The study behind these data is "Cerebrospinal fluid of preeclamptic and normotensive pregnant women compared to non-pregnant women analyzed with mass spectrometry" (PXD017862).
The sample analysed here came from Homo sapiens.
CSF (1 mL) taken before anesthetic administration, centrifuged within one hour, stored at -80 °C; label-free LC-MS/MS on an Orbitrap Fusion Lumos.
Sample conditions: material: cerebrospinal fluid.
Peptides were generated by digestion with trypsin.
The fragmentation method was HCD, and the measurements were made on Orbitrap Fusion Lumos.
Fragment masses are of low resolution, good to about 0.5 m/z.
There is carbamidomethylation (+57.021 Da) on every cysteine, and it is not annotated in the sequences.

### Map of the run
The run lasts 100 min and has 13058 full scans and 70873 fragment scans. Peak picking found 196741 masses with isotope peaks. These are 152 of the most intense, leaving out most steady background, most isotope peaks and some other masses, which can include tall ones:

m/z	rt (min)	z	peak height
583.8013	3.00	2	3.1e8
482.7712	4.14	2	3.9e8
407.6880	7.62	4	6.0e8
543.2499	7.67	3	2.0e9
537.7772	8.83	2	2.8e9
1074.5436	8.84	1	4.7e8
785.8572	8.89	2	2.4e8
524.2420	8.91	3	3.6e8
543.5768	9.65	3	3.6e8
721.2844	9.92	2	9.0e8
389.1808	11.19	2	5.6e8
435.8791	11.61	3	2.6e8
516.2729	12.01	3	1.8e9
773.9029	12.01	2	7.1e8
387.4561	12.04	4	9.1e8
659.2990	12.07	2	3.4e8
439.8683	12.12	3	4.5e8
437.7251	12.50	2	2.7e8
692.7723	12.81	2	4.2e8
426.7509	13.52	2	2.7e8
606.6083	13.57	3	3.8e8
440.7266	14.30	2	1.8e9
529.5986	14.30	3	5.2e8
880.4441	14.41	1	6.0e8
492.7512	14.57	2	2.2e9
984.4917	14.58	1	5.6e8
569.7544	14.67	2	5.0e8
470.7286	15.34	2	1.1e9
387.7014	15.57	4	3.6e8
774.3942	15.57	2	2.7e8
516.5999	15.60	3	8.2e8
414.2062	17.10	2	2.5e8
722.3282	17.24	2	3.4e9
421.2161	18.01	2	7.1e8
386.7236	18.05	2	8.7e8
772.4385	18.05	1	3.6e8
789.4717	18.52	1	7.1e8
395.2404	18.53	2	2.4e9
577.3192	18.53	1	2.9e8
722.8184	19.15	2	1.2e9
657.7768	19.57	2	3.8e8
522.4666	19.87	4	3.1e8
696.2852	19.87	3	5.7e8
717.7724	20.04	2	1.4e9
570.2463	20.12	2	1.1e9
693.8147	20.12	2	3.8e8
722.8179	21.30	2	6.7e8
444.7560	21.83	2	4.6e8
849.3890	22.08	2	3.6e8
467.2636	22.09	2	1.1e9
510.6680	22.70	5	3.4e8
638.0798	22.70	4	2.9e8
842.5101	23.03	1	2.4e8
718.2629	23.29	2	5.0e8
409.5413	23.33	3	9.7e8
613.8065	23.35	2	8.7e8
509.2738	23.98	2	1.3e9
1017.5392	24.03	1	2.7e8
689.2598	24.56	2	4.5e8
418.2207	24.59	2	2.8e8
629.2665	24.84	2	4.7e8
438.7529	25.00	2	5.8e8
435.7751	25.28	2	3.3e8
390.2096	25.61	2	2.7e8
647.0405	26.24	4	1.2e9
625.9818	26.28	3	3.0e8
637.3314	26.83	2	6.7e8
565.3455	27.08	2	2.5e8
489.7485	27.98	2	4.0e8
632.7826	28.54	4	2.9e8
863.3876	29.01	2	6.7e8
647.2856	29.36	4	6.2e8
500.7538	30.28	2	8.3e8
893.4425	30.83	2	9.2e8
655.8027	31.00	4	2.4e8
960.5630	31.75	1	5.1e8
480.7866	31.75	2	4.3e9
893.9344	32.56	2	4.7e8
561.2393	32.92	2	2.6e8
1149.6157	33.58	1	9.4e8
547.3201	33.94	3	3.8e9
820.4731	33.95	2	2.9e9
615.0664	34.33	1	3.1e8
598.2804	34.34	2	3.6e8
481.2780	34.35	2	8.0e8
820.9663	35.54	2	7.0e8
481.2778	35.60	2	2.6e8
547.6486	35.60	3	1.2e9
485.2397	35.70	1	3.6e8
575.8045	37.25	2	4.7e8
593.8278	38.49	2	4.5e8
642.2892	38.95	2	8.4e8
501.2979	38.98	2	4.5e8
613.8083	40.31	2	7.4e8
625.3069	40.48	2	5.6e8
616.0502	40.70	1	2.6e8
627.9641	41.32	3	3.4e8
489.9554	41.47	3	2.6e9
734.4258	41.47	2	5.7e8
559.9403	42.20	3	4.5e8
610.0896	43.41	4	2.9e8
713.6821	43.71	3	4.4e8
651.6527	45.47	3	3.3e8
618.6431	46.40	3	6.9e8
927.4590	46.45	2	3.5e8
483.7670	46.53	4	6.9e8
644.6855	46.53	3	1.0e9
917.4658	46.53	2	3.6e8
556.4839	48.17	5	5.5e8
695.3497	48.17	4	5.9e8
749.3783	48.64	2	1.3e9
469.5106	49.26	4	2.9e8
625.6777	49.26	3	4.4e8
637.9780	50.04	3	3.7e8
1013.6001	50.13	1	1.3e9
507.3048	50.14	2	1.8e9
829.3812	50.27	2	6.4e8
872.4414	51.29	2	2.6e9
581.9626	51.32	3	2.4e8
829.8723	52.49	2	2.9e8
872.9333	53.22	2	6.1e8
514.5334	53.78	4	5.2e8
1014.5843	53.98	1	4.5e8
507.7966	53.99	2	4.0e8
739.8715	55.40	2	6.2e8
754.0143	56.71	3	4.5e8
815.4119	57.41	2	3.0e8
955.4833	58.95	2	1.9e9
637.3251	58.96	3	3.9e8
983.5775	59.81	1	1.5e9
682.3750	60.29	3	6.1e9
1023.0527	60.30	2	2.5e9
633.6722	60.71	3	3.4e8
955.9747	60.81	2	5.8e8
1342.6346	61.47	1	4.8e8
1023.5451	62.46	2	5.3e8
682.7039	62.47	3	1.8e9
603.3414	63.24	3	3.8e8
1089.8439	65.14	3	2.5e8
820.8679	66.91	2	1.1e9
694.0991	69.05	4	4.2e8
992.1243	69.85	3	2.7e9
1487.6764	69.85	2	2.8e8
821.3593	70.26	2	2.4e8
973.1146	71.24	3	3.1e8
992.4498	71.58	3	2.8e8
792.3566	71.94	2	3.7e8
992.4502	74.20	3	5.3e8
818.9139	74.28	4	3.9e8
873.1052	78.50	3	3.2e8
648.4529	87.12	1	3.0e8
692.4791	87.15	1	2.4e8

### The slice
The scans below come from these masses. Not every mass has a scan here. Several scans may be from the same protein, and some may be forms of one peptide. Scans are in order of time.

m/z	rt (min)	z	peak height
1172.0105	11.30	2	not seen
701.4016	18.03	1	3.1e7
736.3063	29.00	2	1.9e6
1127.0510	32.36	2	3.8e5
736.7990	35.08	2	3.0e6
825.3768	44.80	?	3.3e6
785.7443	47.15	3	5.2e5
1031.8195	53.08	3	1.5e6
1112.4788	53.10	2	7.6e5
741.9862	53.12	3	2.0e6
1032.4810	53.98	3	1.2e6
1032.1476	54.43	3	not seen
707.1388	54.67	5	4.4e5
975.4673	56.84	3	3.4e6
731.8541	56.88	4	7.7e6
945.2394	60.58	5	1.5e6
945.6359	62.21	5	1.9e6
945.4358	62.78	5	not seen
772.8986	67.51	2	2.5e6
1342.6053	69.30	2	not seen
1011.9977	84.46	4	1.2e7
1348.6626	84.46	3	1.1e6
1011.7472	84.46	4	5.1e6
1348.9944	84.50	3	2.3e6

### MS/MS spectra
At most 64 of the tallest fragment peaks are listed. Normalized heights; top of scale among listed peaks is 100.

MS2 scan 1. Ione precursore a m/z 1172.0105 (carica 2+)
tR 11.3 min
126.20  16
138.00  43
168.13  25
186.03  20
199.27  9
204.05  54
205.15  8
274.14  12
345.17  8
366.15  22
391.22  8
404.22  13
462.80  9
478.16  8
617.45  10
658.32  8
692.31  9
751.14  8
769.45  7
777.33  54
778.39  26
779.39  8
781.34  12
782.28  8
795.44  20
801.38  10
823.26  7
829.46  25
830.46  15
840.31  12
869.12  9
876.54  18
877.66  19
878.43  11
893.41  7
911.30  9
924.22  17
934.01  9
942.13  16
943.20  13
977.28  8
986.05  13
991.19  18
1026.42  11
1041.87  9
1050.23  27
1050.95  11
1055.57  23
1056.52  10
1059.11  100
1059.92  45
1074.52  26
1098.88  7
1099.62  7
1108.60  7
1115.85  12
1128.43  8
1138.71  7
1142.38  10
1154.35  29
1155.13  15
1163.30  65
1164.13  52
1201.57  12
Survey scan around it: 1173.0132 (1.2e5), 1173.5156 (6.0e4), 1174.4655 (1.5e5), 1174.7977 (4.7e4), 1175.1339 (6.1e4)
Labelled peaks:
ion	m/z
y(18)^2+	1059.11
prec-H2O^2+	1163.30
b(7)	829.46
b(9)-NH3 or y(9)	1055.57
y(16)^2+	942.13
b(7) M+1	830.46
b(10)	1201.57
y(7)	781.34
b(5)	617.45
y(10)	1142.38
a(7)	801.38
b(15)^2+	869.12
a(2)	199.27
y(4)	478.16
y(3)-H2O	345.17
b(19)^2+	1098.88
Best candidate: ILPHRPDNEESCNSSEDESK (confidence 99%)
From: Autotaxin (ENPP2, Q13822)

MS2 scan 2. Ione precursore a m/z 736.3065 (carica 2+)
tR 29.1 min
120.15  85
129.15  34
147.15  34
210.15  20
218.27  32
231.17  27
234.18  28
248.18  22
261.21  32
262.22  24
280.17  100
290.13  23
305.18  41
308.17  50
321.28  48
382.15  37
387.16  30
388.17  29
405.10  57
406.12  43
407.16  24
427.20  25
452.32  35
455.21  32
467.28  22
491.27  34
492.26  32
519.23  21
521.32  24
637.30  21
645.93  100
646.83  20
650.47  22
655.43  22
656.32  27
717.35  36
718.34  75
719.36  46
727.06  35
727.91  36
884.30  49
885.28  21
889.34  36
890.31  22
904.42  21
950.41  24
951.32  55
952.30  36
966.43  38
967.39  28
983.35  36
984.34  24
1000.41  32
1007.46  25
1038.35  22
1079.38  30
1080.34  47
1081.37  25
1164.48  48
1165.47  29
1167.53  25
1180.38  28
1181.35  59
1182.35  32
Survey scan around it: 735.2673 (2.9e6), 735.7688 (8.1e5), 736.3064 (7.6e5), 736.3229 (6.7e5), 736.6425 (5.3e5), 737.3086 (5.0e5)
Labelled peaks:
ion	m/z
a(2)	280.17
imm(F)	120.15
b(2)	308.17
y(10)	1164.48
y(8)	889.34
y(6)	717.35
prec-H2O^2+	727.06
y(1)	147.15
y(1)-H2O	129.15
b(3)	455.21
y(2)	261.21
y(10) M+1	1165.47
y(11)^2+	656.32
a(3)	427.20
b(2)-H2O	290.13
y(8) M+1	890.31
Best candidate: CFFQGDHGFDNK (confidence 99%)
From: Autotaxin (ENPP2, Q13822)

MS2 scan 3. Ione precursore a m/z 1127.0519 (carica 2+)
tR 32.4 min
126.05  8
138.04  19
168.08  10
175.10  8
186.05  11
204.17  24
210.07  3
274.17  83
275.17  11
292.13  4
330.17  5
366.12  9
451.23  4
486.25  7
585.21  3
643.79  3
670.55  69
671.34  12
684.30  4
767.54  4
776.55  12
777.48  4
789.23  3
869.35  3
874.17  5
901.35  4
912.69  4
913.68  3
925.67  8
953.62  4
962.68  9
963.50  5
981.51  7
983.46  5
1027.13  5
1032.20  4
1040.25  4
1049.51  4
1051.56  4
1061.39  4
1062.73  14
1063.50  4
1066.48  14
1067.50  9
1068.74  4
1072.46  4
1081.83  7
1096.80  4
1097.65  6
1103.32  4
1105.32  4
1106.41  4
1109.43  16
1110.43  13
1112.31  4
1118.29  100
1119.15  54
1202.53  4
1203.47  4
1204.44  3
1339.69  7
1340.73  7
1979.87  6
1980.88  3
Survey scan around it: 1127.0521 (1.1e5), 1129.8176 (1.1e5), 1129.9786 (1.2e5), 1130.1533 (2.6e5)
Labelled peaks:
ion	m/z
prec-H2O^2+	1118.29
y(2)	274.17
y(11)^2+	670.55
y(19)^2+	1062.73
y(13)^2+	776.55
y(17)^2+	962.68
y(1)	175.10
y(11)	1339.69
y(11) M+1	1340.73
y(4)	486.25
b(18)	1979.87
b(3)	330.17
y(18)^2+	1027.13
y(17)-H2O^2+	953.62
b(10)	1051.56
y(7)	901.35
b(7)-H2O	684.30
y(10)	1202.53
y(9)-NH3	1072.46
y(13)-H2O^2+	767.54
b(18) M+1	1980.88
y(15)^2+	869.35
b(6)-H2O	585.21
Best candidate: Q(deam)AEVSSVPDHLTSCVRPDVR (confidence 99%)
From: Autotaxin (ENPP2, Q13822)

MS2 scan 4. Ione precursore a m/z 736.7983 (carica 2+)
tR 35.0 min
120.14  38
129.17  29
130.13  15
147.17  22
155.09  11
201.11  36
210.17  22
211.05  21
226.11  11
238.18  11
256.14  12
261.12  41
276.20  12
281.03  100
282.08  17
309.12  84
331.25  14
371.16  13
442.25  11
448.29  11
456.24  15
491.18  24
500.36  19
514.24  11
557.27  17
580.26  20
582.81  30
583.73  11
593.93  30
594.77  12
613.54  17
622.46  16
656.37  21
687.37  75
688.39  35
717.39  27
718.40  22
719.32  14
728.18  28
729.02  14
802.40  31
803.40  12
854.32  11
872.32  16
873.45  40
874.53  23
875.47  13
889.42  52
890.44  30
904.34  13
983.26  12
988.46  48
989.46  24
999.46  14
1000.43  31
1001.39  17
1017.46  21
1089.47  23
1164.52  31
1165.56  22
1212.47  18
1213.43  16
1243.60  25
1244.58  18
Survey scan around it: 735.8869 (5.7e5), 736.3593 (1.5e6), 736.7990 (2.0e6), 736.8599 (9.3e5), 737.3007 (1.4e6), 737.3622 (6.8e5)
Labelled peaks: none
Best candidate: not identified

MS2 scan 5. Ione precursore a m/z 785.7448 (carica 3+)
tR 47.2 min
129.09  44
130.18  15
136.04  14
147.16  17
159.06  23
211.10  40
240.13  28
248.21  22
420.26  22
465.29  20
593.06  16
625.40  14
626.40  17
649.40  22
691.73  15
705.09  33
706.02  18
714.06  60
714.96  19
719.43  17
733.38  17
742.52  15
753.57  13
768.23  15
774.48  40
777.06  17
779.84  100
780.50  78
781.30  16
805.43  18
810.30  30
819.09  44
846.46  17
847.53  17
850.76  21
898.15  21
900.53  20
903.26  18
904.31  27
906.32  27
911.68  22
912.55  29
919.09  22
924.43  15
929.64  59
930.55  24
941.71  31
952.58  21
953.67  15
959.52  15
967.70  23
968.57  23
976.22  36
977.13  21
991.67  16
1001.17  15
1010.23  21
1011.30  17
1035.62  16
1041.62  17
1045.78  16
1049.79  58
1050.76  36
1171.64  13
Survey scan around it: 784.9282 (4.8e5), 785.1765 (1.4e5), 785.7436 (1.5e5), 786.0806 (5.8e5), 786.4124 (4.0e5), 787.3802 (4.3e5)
Labelled peaks:
ion	m/z
prec-H2O^3+	779.84
b(11)^2+	714.06
y(8)	929.64
y(17)^2+	1049.79
y(1)-H2O	129.09
b(13)^2+	819.09
y(16)^2+	976.22
b(11)-H2O^2+	705.09
b(2)-H2O	240.13
y(8) M+1	930.55
b(15)^2+	968.57
imm(W)	159.06
y(2)	248.21
y(4)	420.26
y(15)^2+	919.09
b(16)-H2O^2+	1010.23
y(14)^2+	850.76
y(8)^2+	465.29
y(6)	719.43
y(1)	147.16
b(17)-H2O^2+	1045.78
b(8)^2+	593.06
b(12)-H2O^2+	753.57
y(11)	1171.64
Best candidate: EKFNHRWWGGQPLWITATK (confidence 98%)
From: Autotaxin (ENPP2, Q13822)

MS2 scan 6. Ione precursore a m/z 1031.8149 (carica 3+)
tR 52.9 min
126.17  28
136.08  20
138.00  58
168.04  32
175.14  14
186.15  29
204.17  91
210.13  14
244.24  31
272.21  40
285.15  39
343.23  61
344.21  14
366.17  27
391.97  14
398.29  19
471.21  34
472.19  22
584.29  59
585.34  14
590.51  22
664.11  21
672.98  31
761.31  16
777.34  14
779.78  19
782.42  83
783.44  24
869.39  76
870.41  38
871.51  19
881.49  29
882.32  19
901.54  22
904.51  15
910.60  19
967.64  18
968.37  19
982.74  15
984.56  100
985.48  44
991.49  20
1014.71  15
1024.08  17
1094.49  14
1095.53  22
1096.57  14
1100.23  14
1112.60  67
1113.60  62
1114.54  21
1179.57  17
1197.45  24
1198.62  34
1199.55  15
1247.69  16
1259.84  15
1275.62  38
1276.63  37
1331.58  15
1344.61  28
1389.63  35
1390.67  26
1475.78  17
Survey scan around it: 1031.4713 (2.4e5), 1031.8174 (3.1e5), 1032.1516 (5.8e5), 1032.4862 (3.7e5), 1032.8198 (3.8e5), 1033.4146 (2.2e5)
Labelled peaks:
ion	m/z
y(9)	984.56
y(7)	782.42
y(8)	869.39
y(10)	1112.60
y(3)	343.23
b(5) or y(5)	584.29
y(9) M+1	985.48
y(2)	272.21
b(2)	285.15
y(11)	1275.62
y(8) M+1	870.41
y(11) M+1	1276.63
y(12)	1389.63
y(4)	471.21
b(12)^2+	672.98
b(8)	881.49
b(12)	1344.61
y(12) M+1	1390.67
y(7) M+1	783.44
b(11)	1197.45
y(10)-NH3	1095.53
b(17)^2+	991.49
imm(Y)	136.08
b(3)	398.29
b(8) M+1	882.32
b(9)	968.37
b(11)-H2O	1179.57
b(13)	1475.78
y(10)-NH3 M+1	1096.57
y(10)-H2O	1094.49
y(1)	175.14
y(7)^2+	391.97
Best candidate: FHLGEPEASTQFMTQNYQDSPTLQAPR (confidence 99%)
From: Phosphatidylethanolamine-binding protein 4 (PEBP4, Q96S96)

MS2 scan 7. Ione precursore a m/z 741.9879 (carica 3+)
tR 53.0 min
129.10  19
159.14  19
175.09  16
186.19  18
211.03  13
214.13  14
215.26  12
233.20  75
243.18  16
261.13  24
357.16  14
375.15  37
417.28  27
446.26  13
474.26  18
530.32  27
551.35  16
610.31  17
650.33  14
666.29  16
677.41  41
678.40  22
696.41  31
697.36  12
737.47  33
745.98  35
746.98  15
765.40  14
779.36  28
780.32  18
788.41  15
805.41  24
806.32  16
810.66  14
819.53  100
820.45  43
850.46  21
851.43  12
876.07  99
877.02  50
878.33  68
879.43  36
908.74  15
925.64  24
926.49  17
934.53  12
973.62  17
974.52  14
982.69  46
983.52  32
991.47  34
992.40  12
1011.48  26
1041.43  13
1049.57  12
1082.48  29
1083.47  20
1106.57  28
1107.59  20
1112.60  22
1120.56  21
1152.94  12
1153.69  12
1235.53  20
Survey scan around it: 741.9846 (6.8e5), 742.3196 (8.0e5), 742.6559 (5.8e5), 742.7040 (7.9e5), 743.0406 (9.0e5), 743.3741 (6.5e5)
Labelled peaks:
ion	m/z
y(14)^2+	819.53
y(15)^2+	876.07
y(17)^2+	982.69
b(3)	375.15
y(13)^2+	745.98
y(12)^2+	696.41
y(9)	1082.48
a(7)	805.41
y(16)^2+	925.64
y(9) M+1	1083.47
b(4)	474.26
y(10)^2+	610.31
y(1)	175.09
y(4)	551.35
b(12)^2+	666.29
y(6)	765.40
y(5)	650.33
b(3)-H2O	357.16
Best candidate: CVN(deam)VIFVGDHGMEDVTCDR (confidence 90%)
From: Autotaxin (ENPP2, Q13822)

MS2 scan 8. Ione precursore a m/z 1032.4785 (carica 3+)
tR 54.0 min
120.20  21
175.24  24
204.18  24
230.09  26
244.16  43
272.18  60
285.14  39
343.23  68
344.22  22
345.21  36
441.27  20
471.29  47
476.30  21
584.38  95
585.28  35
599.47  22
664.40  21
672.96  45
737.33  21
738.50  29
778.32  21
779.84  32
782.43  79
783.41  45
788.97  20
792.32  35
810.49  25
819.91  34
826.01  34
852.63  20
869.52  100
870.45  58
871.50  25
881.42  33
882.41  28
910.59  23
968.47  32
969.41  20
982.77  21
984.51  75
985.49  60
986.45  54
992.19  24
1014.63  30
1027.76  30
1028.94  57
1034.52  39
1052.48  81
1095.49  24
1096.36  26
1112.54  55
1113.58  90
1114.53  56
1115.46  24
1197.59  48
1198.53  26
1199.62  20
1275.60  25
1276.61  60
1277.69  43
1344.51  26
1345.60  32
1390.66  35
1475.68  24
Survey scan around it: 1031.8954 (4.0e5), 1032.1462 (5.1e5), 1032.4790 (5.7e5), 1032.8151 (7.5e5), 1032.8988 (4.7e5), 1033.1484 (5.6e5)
Labelled peaks:
ion	m/z
y(8)	869.52
y(5)	584.38
b(19)^2+	1113.58
y(7)	782.43
y(9)	984.51
y(3)	343.23
y(2)	272.18
y(9) M+1	985.49
y(8) M+1	870.45
y(10)	1112.54
b(11)	1197.59
y(4)	471.29
b(12)^2+	672.96
y(7) M+1	783.41
b(2)	285.14
y(12)	1390.66
y(5) M+1	585.28
b(8)	881.42
b(14)-H2O^2+	779.84
b(9)	968.47
b(13)^2+	738.50
b(11) M+1	1198.53
b(12)	1344.51
y(11)	1275.60
b(7) or y(14)^2+	810.49
b(17)^2+	992.19
y(10)-NH3	1095.49
y(1)	175.24
b(13)	1475.68
b(16)^2+	910.59
b(11)^2+	599.47
imm(F)	120.20
b(8)^2+	441.27
b(14)^2+	788.97
b(9) M+1	969.41
Best candidate: FHLGEPEASTQFMTQN(deam)YQDSPTLQAPR isolated at M+1 (confidence 75%) or FHLGEPEASTQFMTQNYQDSPTLQ(deam)APR isolated at M+1 (confidence 10%)
From: Phosphatidylethanolamine-binding protein 4 (PEBP4, Q96S96)

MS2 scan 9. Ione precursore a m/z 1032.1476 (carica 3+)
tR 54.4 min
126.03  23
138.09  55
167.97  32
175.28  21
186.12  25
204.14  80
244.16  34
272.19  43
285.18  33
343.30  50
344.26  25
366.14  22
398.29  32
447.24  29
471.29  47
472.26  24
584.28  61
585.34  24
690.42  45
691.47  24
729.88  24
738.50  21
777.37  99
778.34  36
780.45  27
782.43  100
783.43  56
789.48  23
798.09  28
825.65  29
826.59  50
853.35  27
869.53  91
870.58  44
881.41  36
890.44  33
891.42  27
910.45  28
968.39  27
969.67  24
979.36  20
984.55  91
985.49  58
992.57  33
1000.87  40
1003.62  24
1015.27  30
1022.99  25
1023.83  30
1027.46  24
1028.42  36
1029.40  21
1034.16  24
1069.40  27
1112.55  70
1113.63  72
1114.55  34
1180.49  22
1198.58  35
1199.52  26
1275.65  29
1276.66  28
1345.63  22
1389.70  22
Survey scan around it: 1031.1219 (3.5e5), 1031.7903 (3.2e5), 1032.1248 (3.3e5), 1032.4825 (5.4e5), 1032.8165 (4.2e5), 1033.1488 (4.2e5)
Compared with scan 6, this peptide measures about 1.00 Da heavier. The peaks in common include that scan's y(3), y(4), y(7), y(8), y(9), y(10), y(11) and y(12).
Labelled peaks:
ion	m/z
y(7)	782.43
y(8)	869.53
y(9)	984.55
b(19)^2+	1113.63
y(10)	1112.55
b(5) or y(5)	584.28
y(9) M+1	985.49
y(7) M+1	783.43
y(3)	343.30
y(4)	471.29
y(8) M+1	870.58
y(2)	272.19
b(8)	881.41
b(11)	1198.58
b(2)	285.18
b(3)	398.29
y(11)	1275.65
b(16)^2+	910.45
y(11) M+1	1276.66
b(14)-H2O^2+	780.45
b(10)	1069.40
b(9)	968.39
b(15)^2+	853.35
b(11) M+1	1199.52
b(13)-H2O^2+	729.88
b(14)^2+	789.48
b(11)-H2O	1180.49
b(12)	1345.63
y(12)	1389.70
y(1)	175.28
Best candidate: FHLGEPEASTQ(deam)FMTQNYQDSPTLQAPR (confidence 95%)
From: Phosphatidylethanolamine-binding protein 4 (PEBP4, Q96S96)

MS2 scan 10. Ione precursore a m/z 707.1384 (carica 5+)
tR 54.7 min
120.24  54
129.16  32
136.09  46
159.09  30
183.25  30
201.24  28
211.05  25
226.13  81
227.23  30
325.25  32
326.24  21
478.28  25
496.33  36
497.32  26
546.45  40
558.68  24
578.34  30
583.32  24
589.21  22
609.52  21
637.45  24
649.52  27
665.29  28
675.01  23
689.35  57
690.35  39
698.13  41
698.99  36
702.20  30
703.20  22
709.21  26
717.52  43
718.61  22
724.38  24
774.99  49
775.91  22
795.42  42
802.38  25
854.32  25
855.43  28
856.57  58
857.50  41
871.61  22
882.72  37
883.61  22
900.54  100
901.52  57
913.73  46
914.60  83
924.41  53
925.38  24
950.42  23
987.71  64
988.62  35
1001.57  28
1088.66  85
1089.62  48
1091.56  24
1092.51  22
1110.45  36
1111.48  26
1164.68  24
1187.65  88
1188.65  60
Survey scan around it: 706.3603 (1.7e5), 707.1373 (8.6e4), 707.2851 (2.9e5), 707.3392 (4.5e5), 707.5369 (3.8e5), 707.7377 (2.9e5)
Labelled peaks:
ion	m/z
y(16)^2+	987.71
y(14)^2+	856.57
imm(F)	120.24
y(13)^2+	774.99
y(15)^2+	913.73
imm(Y)	136.09
y(12)^2+	717.52
b(10)^2+	546.45
y(1)-H2O	129.16
y(10)^2+	578.34
y(20)^2+	1164.68
b(10)	1091.56
b(13)^2+	675.01
b(5)-H2O	589.21
Best candidate: YASERN(deam)GVNVISGPIFDYDYDGLHDTEDKIK (confidence 65%) or YASERNGVN(deam)VISGPIFDYDYDGLHDTEDKIK (confidence 10%) or YASER(cit)NGVNVISGPIFDYDYDGLHDTEDKIK (confidence 5%)
From: Autotaxin (ENPP2, Q13822)

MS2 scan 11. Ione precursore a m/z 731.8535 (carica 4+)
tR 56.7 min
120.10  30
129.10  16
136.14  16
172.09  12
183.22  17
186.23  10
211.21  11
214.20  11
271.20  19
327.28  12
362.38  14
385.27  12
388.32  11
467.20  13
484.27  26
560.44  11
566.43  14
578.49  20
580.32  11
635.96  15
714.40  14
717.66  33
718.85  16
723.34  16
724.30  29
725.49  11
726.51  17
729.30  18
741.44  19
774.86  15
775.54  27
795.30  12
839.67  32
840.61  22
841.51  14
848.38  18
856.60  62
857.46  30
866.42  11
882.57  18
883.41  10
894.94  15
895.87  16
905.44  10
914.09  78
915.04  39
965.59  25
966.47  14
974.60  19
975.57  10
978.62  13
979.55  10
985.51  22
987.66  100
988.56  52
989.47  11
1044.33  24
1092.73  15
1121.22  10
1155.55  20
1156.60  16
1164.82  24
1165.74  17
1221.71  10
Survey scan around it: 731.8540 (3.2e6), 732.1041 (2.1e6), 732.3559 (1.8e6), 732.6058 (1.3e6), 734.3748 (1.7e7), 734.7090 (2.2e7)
Labelled peaks:
ion	m/z
y(16)^2+	987.66
y(15)^2+ or b(17)^2+	914.09
y(14)^2+	856.60
y(12)^2+	717.66
imm(F)	120.10
b(5)	484.27
y(17)^2+	1044.33
y(20)^2+	1164.82
y(8)	985.51
y(10)^2+	578.49
y(10)	1155.55
b(3)	271.20
b(8)	741.44
y(7)	848.38
y(1)-H2O	129.10
y(10) M+1	1156.60
imm(Y)	136.14
y(13)^2+	774.86
y(18)^2+	1092.73
y(11)^2+	635.96
y(16)-H2O^2+	978.62
b(5)-NH3	467.20
b(4)	385.27
b(2)	172.09
y(3)	388.32
b(6)-NH3	580.32
y(19)^2+	1121.22
Best candidate: NGVNVISGPIFDYDYDGLHDTEDKIK (confidence 99%)
From: Autotaxin (ENPP2, Q13822)

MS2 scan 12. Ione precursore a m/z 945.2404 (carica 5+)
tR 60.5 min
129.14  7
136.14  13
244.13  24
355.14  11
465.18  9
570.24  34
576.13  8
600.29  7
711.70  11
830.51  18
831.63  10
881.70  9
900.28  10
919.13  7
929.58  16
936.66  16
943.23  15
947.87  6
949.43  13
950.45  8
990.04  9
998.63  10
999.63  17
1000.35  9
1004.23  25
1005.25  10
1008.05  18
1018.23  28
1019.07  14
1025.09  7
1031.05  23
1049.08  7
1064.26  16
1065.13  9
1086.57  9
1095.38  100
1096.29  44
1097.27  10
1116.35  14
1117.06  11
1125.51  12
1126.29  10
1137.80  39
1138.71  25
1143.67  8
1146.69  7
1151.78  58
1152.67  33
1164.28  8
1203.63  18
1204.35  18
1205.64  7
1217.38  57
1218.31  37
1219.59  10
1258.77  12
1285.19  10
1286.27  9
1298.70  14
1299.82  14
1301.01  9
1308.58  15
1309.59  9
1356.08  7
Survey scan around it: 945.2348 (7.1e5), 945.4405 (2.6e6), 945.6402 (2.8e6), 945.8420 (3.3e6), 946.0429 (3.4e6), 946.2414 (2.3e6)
Labelled peaks:
ion	m/z
b(19)^2+	1095.38
b(20)^2+	1151.78
b(21)^2+	1217.38
b(17)^2+	1018.23
y(2)	244.13
y(7)	830.51
y(18)^2+	1064.26
b(16)^2+	936.66
y(11)	1308.58
b(22)^2+	1298.70
imm(Y)	136.14
b(8)	949.43
y(32)^3+ or y(21)-H2O^2+	1258.77
y(3)-H2O	355.14
y(7) M+1	831.63
y(11) M+1	1309.59
b(8) M+1	950.45
y(1)-H2O	129.14
y(5)	600.29
Best candidate: TNTFRPTMPEEVTRPNYPGIMYLQSDFDLGCTCDDKVEPK (confidence 90%)
From: Autotaxin (ENPP2, Q13822)

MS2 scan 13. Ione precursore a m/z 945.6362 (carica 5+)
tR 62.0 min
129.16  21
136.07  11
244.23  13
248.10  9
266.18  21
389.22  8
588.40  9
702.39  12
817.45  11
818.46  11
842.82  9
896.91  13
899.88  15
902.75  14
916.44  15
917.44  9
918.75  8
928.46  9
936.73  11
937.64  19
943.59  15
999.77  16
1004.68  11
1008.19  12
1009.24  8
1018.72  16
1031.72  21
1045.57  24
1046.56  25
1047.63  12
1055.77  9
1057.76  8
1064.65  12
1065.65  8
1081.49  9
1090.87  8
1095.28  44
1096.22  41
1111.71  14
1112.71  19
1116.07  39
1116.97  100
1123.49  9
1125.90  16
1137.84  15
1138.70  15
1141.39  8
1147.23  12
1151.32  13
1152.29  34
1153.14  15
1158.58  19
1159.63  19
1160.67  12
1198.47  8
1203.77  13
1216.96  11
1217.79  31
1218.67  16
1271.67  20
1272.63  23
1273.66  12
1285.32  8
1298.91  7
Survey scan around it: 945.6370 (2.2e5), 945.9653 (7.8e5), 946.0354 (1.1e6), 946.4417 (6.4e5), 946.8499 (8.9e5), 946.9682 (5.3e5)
Labelled peaks:
ion	m/z
b(19)^2+	1095.28
b(9)	1046.56
y(1)-H2O	129.16
b(10)-NH3 or b(30)^3+	1158.58
y(15)^2+	899.88
y(16)^2+	943.59
y(2)	244.23
b(9) M+1	1047.63
y(18)^2+	1064.65
b(12)^2+	702.39
b(16)^2+	936.73
imm(Y)	136.07
b(7)	818.46
b(21)^2+	1216.96
b(10)^2+	588.40
Best candidate: TNTFRPTMPEEVTRPNYPGIMYLQ(deam)SDFDLGCTCDDKVEPK isolated at M+1 (confidence 50%) or TN(deam)TFRPTMPEEVTRPNYPGIMYLQSDFDLGCTCDDKVEPK isolated at M+1 (confidence 15%) or TNTFRPTMPEEVTRPN(deam)YPGIMYLQ(deam)SDFDLGCTCDDKVEPK (confidence 10%)
From: Autotaxin (ENPP2, Q13822), if the peptide is right

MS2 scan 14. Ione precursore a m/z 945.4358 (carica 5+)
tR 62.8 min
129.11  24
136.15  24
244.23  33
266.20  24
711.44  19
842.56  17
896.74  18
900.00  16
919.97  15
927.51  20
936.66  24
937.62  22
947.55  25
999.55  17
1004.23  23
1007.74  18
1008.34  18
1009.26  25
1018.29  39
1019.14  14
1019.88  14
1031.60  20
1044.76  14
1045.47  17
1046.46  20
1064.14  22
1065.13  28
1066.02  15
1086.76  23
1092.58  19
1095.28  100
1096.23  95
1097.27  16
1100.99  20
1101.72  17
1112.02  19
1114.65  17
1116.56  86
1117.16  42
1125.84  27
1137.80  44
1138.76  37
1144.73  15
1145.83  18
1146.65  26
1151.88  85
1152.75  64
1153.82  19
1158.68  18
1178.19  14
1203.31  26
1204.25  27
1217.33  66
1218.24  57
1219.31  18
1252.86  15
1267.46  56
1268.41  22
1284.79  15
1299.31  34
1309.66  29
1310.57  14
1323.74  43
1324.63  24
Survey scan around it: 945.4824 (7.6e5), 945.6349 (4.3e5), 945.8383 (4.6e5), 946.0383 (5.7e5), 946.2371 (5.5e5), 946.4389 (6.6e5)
Labelled peaks:
ion	m/z
b(20)^2+	1151.88
b(21)^2+	1217.33
y(21)^2+	1267.46
b(17)^2+	1018.29
b(22)^2+	1299.31
y(2)	244.23
y(1)-H2O	129.11
imm(Y)	136.15
y(18)^2+	1064.14
y(12)^2+	711.44
y(14)^2+	842.56
y(15)^2+	900.00
Best candidate: TN(deam)TFRPTMPEEVTRPNYPGIMYLQSDFDLGCTCDDKVEPK (confidence 30%) or TNTFRPTMPEEVTRPN(deam)YPGIMYLQSDFDLGCTCDDKVEPK (confidence 25%) or TNTFRPTMPEEVTRPNYPGIMYLQ(deam)SDFDLGCTCDDKVEPK (confidence 15%)
From: Autotaxin (ENPP2, Q13822), if the peptide is right

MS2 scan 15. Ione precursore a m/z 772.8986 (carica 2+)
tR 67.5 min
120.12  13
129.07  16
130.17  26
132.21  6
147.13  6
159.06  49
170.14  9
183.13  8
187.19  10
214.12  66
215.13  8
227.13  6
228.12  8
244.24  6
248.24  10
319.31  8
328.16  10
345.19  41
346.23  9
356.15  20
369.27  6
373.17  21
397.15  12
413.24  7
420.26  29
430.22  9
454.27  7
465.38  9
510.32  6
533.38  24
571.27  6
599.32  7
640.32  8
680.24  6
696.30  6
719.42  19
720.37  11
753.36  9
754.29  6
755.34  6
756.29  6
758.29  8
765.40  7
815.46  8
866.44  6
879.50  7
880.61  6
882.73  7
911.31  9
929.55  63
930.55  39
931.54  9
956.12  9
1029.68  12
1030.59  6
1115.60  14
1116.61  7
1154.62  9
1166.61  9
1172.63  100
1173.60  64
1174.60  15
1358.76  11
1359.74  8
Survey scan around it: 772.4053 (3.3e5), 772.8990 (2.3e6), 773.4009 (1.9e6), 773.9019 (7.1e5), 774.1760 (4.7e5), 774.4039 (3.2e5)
Relative to scan 5, this peptide measures about 810.43 Da lighter. Shared peaks include that scan's y(1), y(2), y(4), y(6), y(8) and y(8)^2+.
Labelled peaks:
ion	m/z
y(11)	1172.63
y(11) M+1	1173.60
y(8)	929.55
a(2)	345.19
y(8) M+1	930.55
y(4)	420.26
y(1)-NH3	130.17
y(5)	533.38
b(2)	373.17
b(2)-NH3	356.15
y(6)	719.42
y(1)-H2O	129.07
y(10)	1115.60
y(12)	1358.76
y(6) M+1	720.37
y(2)	248.24
b(3)	430.22
y(8)^2+	465.38
y(11)-H2O	1154.62
y(12) M+1	1359.74
y(3)	319.31
y(7)-NH3	815.46
b(5)-NH3	599.32
b(3)-NH3	413.24
y(10) M+1	1116.61
b(6)-NH3	696.30
y(1)	147.13
Best candidate: WWGGQ(deam)PLWITATK (confidence 98%)
From: Autotaxin (ENPP2, Q13822)

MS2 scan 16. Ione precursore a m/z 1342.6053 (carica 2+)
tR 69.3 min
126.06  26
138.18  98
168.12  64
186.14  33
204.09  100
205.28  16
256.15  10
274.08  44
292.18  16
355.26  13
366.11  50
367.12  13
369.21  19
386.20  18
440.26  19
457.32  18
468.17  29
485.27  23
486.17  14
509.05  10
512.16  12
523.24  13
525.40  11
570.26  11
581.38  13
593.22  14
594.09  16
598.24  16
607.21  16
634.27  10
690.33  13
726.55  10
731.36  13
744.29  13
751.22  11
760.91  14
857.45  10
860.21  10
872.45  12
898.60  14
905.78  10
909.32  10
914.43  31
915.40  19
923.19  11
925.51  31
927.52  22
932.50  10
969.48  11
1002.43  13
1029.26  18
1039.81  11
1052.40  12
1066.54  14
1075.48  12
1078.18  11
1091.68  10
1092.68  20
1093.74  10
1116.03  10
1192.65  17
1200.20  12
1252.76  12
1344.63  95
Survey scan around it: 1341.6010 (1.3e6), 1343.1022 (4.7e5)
Labelled peaks:
ion	m/z
y(8)	914.43
b(5)-NH3	468.17
b(5)	485.27
b(4)-NH3	369.21
y(8) M+1	915.40
b(4)	386.20
y(9)	1029.26
a(5)	457.32
y(10)	1192.65
b(6)	598.24
y(5)	607.21
y(6)	744.29
b(6)-NH3	581.38
a(6)	570.26
y(7)	857.45
Best candidate: N(deam)GVNVISGPIFDYDYDGLHDTEDK (confidence 50%) or NGVN(deam)VISGPIFDYDYDGLHDTEDK (confidence 25%)
From: Autotaxin (ENPP2, Q13822), if the peptide is right

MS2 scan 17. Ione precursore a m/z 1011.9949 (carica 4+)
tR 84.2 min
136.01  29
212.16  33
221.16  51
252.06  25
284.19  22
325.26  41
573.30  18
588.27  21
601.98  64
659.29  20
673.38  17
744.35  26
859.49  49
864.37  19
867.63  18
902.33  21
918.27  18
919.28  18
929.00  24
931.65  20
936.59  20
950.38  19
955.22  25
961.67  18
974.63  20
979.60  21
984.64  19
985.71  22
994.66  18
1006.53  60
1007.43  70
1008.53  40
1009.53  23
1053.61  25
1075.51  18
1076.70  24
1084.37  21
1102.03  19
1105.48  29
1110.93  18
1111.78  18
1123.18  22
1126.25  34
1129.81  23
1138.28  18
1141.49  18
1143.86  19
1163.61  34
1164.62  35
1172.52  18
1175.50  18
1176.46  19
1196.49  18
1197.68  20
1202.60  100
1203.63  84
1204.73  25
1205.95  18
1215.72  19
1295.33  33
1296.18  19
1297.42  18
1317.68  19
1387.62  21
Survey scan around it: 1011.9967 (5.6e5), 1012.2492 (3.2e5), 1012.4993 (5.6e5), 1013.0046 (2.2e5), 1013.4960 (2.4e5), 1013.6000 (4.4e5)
Labelled peaks:
ion	m/z
y(10)	1202.60
y(10) M+1	1203.63
prec-H2O^4+	1007.43
y(10)^2+	601.98
y(8)	1006.53
a(2)	221.16
y(7)	859.49
b(22)-H2O^2+	1164.62
y(23)^2+	1295.33
imm(Y)	136.01
y(9)	1105.48
y(6)	744.35
y(11)^2+	659.29
y(11)	1317.68
b(8)	950.38
y(24)^3+	918.27
b(5)	573.30
y(5)	673.38
Best candidate: TFPNLYTLATGLYPESHGIVGNSMYDPVFDATFHLR isolated at M+1 (confidence 55%) or TFPNLYTLATGLYPESHGIVGN(deam)SMYDPVFDATFHLR (confidence 20%)
From: Autotaxin (ENPP2, Q13822), if the peptide is right

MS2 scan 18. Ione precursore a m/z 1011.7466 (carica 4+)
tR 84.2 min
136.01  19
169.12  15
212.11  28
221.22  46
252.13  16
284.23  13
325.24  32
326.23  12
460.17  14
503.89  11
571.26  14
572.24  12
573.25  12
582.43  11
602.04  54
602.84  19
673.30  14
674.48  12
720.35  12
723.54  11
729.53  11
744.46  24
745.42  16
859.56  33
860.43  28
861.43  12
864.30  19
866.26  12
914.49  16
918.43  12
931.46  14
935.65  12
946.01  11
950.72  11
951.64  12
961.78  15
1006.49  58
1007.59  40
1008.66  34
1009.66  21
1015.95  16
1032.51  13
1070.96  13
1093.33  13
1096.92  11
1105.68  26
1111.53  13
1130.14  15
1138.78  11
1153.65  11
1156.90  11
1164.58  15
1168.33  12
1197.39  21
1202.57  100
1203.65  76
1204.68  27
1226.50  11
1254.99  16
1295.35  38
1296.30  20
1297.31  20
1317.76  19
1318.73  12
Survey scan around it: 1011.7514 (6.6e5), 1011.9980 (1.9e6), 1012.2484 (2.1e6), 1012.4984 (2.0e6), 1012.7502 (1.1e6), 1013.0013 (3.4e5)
Labelled peaks:
ion	m/z
y(10)	1202.57
y(10) M+1	1203.65
y(8)	1006.49
y(10)^2+	602.04
a(2)	221.22
y(23)^2+	1295.35
y(7)	859.56
y(9)	1105.68
y(6)	744.46
imm(Y)	136.01
y(11)	1317.76
y(5)	673.30
b(4)	460.17
y(28)^3+ or y(18)-H2O^2+	1032.51
y(24)^3+	918.43
b(5)	573.25
y(11) M+1	1318.73
y(16)^2+	935.65
b(8)	950.72
y(8)^2+	503.89
y(20)^2+	1138.78
Best candidate: TFPNLYTLATGLYPESHGIVGNSMYDPVFDATFHLR (confidence 90%)
From: Autotaxin (ENPP2, Q13822)

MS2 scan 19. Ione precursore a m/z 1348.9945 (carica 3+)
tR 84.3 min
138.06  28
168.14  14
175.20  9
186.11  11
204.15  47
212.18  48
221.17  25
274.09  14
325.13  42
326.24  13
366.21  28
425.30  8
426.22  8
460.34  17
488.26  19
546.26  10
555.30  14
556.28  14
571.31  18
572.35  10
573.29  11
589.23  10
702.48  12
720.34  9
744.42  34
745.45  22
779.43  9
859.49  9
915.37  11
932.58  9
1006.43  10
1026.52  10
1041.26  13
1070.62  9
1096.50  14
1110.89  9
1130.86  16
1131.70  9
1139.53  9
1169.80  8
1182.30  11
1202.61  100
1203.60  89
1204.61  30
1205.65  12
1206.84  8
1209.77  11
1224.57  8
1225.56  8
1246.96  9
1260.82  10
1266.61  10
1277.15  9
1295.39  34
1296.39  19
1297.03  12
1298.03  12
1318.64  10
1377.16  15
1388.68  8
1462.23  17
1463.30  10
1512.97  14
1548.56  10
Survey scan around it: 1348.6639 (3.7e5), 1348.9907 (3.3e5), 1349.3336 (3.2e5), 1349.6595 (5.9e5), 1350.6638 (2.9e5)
Compared with scan 18, this peptide measures about 1.00 Da heavier. Recurring here: that scan's b(4), b(5), y(6), y(7), y(8), y(10) and y(23)^2+.
Labelled peaks:
ion	m/z
y(10)	1202.61
y(10) M+1	1203.60
y(23)^2+	1295.39
y(6)	744.42
a(2)	221.17
b(4)	460.34
y(24)^2+	1377.16
b(5)-NH3	556.28
y(27)^2+	1512.97
b(5)-H2O or y(4)-NH3	555.30
b(5)	573.29
y(28)^2+	1548.56
y(8)	1006.43
y(34)^3+	1266.61
y(1)	175.20
y(20)^2+	1139.53
y(22)^2+	1246.96
y(7)	859.49
y(19)^2+	1070.62
b(8)-H2O	932.58
y(3)	425.30
Best candidate: TFPNLYTLATGLYPESHGIVGN(deam)SMYDPVFDATFHLR (confidence 50%)
From: Autotaxin (ENPP2, Q13822), if the peptide is right

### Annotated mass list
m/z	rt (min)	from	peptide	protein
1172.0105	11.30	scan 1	ILPHRPDNEESCNSSEDESK	ENPP2
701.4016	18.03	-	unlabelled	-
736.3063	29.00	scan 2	CFFQGDHGFDNK	ENPP2
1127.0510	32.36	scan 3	Q(deam)AEVSSVPDHLTSCVRPDVR	ENPP2
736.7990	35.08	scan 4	unlabelled	-
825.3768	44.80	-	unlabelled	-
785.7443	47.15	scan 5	EKFNHRWWGGQPLWITATK	ENPP2
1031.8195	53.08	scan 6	FHLGEPEASTQFMTQNYQDSPTLQAPR	PEBP4
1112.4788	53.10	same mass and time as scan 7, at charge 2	CVN(deam)VIFVGDHGMEDVTCDR	ENPP2
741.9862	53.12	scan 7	CVN(deam)VIFVGDHGMEDVTCDR	ENPP2
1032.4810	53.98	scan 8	FHLGEPEASTQFMTQN(deam)YQDSPTLQAPR isolated at M+1 (uncertain)	PEBP4
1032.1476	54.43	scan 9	FHLGEPEASTQ(deam)FMTQNYQDSPTLQAPR	PEBP4
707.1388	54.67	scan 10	YASERN(deam)GVNVISGPIFDYDYDGLHDTEDKIK (site uncertain)	ENPP2
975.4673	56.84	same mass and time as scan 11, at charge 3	NGVNVISGPIFDYDYDGLHDTEDKIK	ENPP2
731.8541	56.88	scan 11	NGVNVISGPIFDYDYDGLHDTEDKIK	ENPP2
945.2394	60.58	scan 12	TNTFRPTMPEEVTRPNYPGIMYLQSDFDLGCTCDDKVEPK	ENPP2
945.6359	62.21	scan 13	TNTFRPTMPEEVTRPNYPGIMYLQ(deam)SDFDLGCTCDDKVEPK isolated at M+1 (uncertain)	ENPP2, if the peptide is right
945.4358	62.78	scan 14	TN(deam)TFRPTMPEEVTRPNYPGIMYLQSDFDLGCTCDDKVEPK (only a guess)	ENPP2, if the peptide is right
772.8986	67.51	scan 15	WWGGQ(deam)PLWITATK	ENPP2
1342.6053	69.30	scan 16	N(deam)GVNVISGPIFDYDYDGLHDTEDK (uncertain)	ENPP2, if the peptide is right
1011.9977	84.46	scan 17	TFPNLYTLATGLYPESHGIVGNSMYDPVFDATFHLR isolated at M+1 (uncertain)	ENPP2, if the peptide is right
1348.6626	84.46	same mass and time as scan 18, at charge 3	TFPNLYTLATGLYPESHGIVGNSMYDPVFDATFHLR	ENPP2
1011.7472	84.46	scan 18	TFPNLYTLATGLYPESHGIVGNSMYDPVFDATFHLR	ENPP2
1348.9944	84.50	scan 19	TFPNLYTLATGLYPESHGIVGN(deam)SMYDPVFDATFHLR (uncertain)	ENPP2, if the peptide is right

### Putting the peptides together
- Scans 1, 2, 3, 5, 7, 10, 11, 12, 15 and 18: 10 peptides of Autotaxin (ENPP2, Q13822). These scans cover residues 210-245, 248-266, 351-369, 469-480, 537-576, 639-658, 724-754 and 795-814 of its 863 residues. Scans 13, 14, 16, 17 and 19 may belong here too.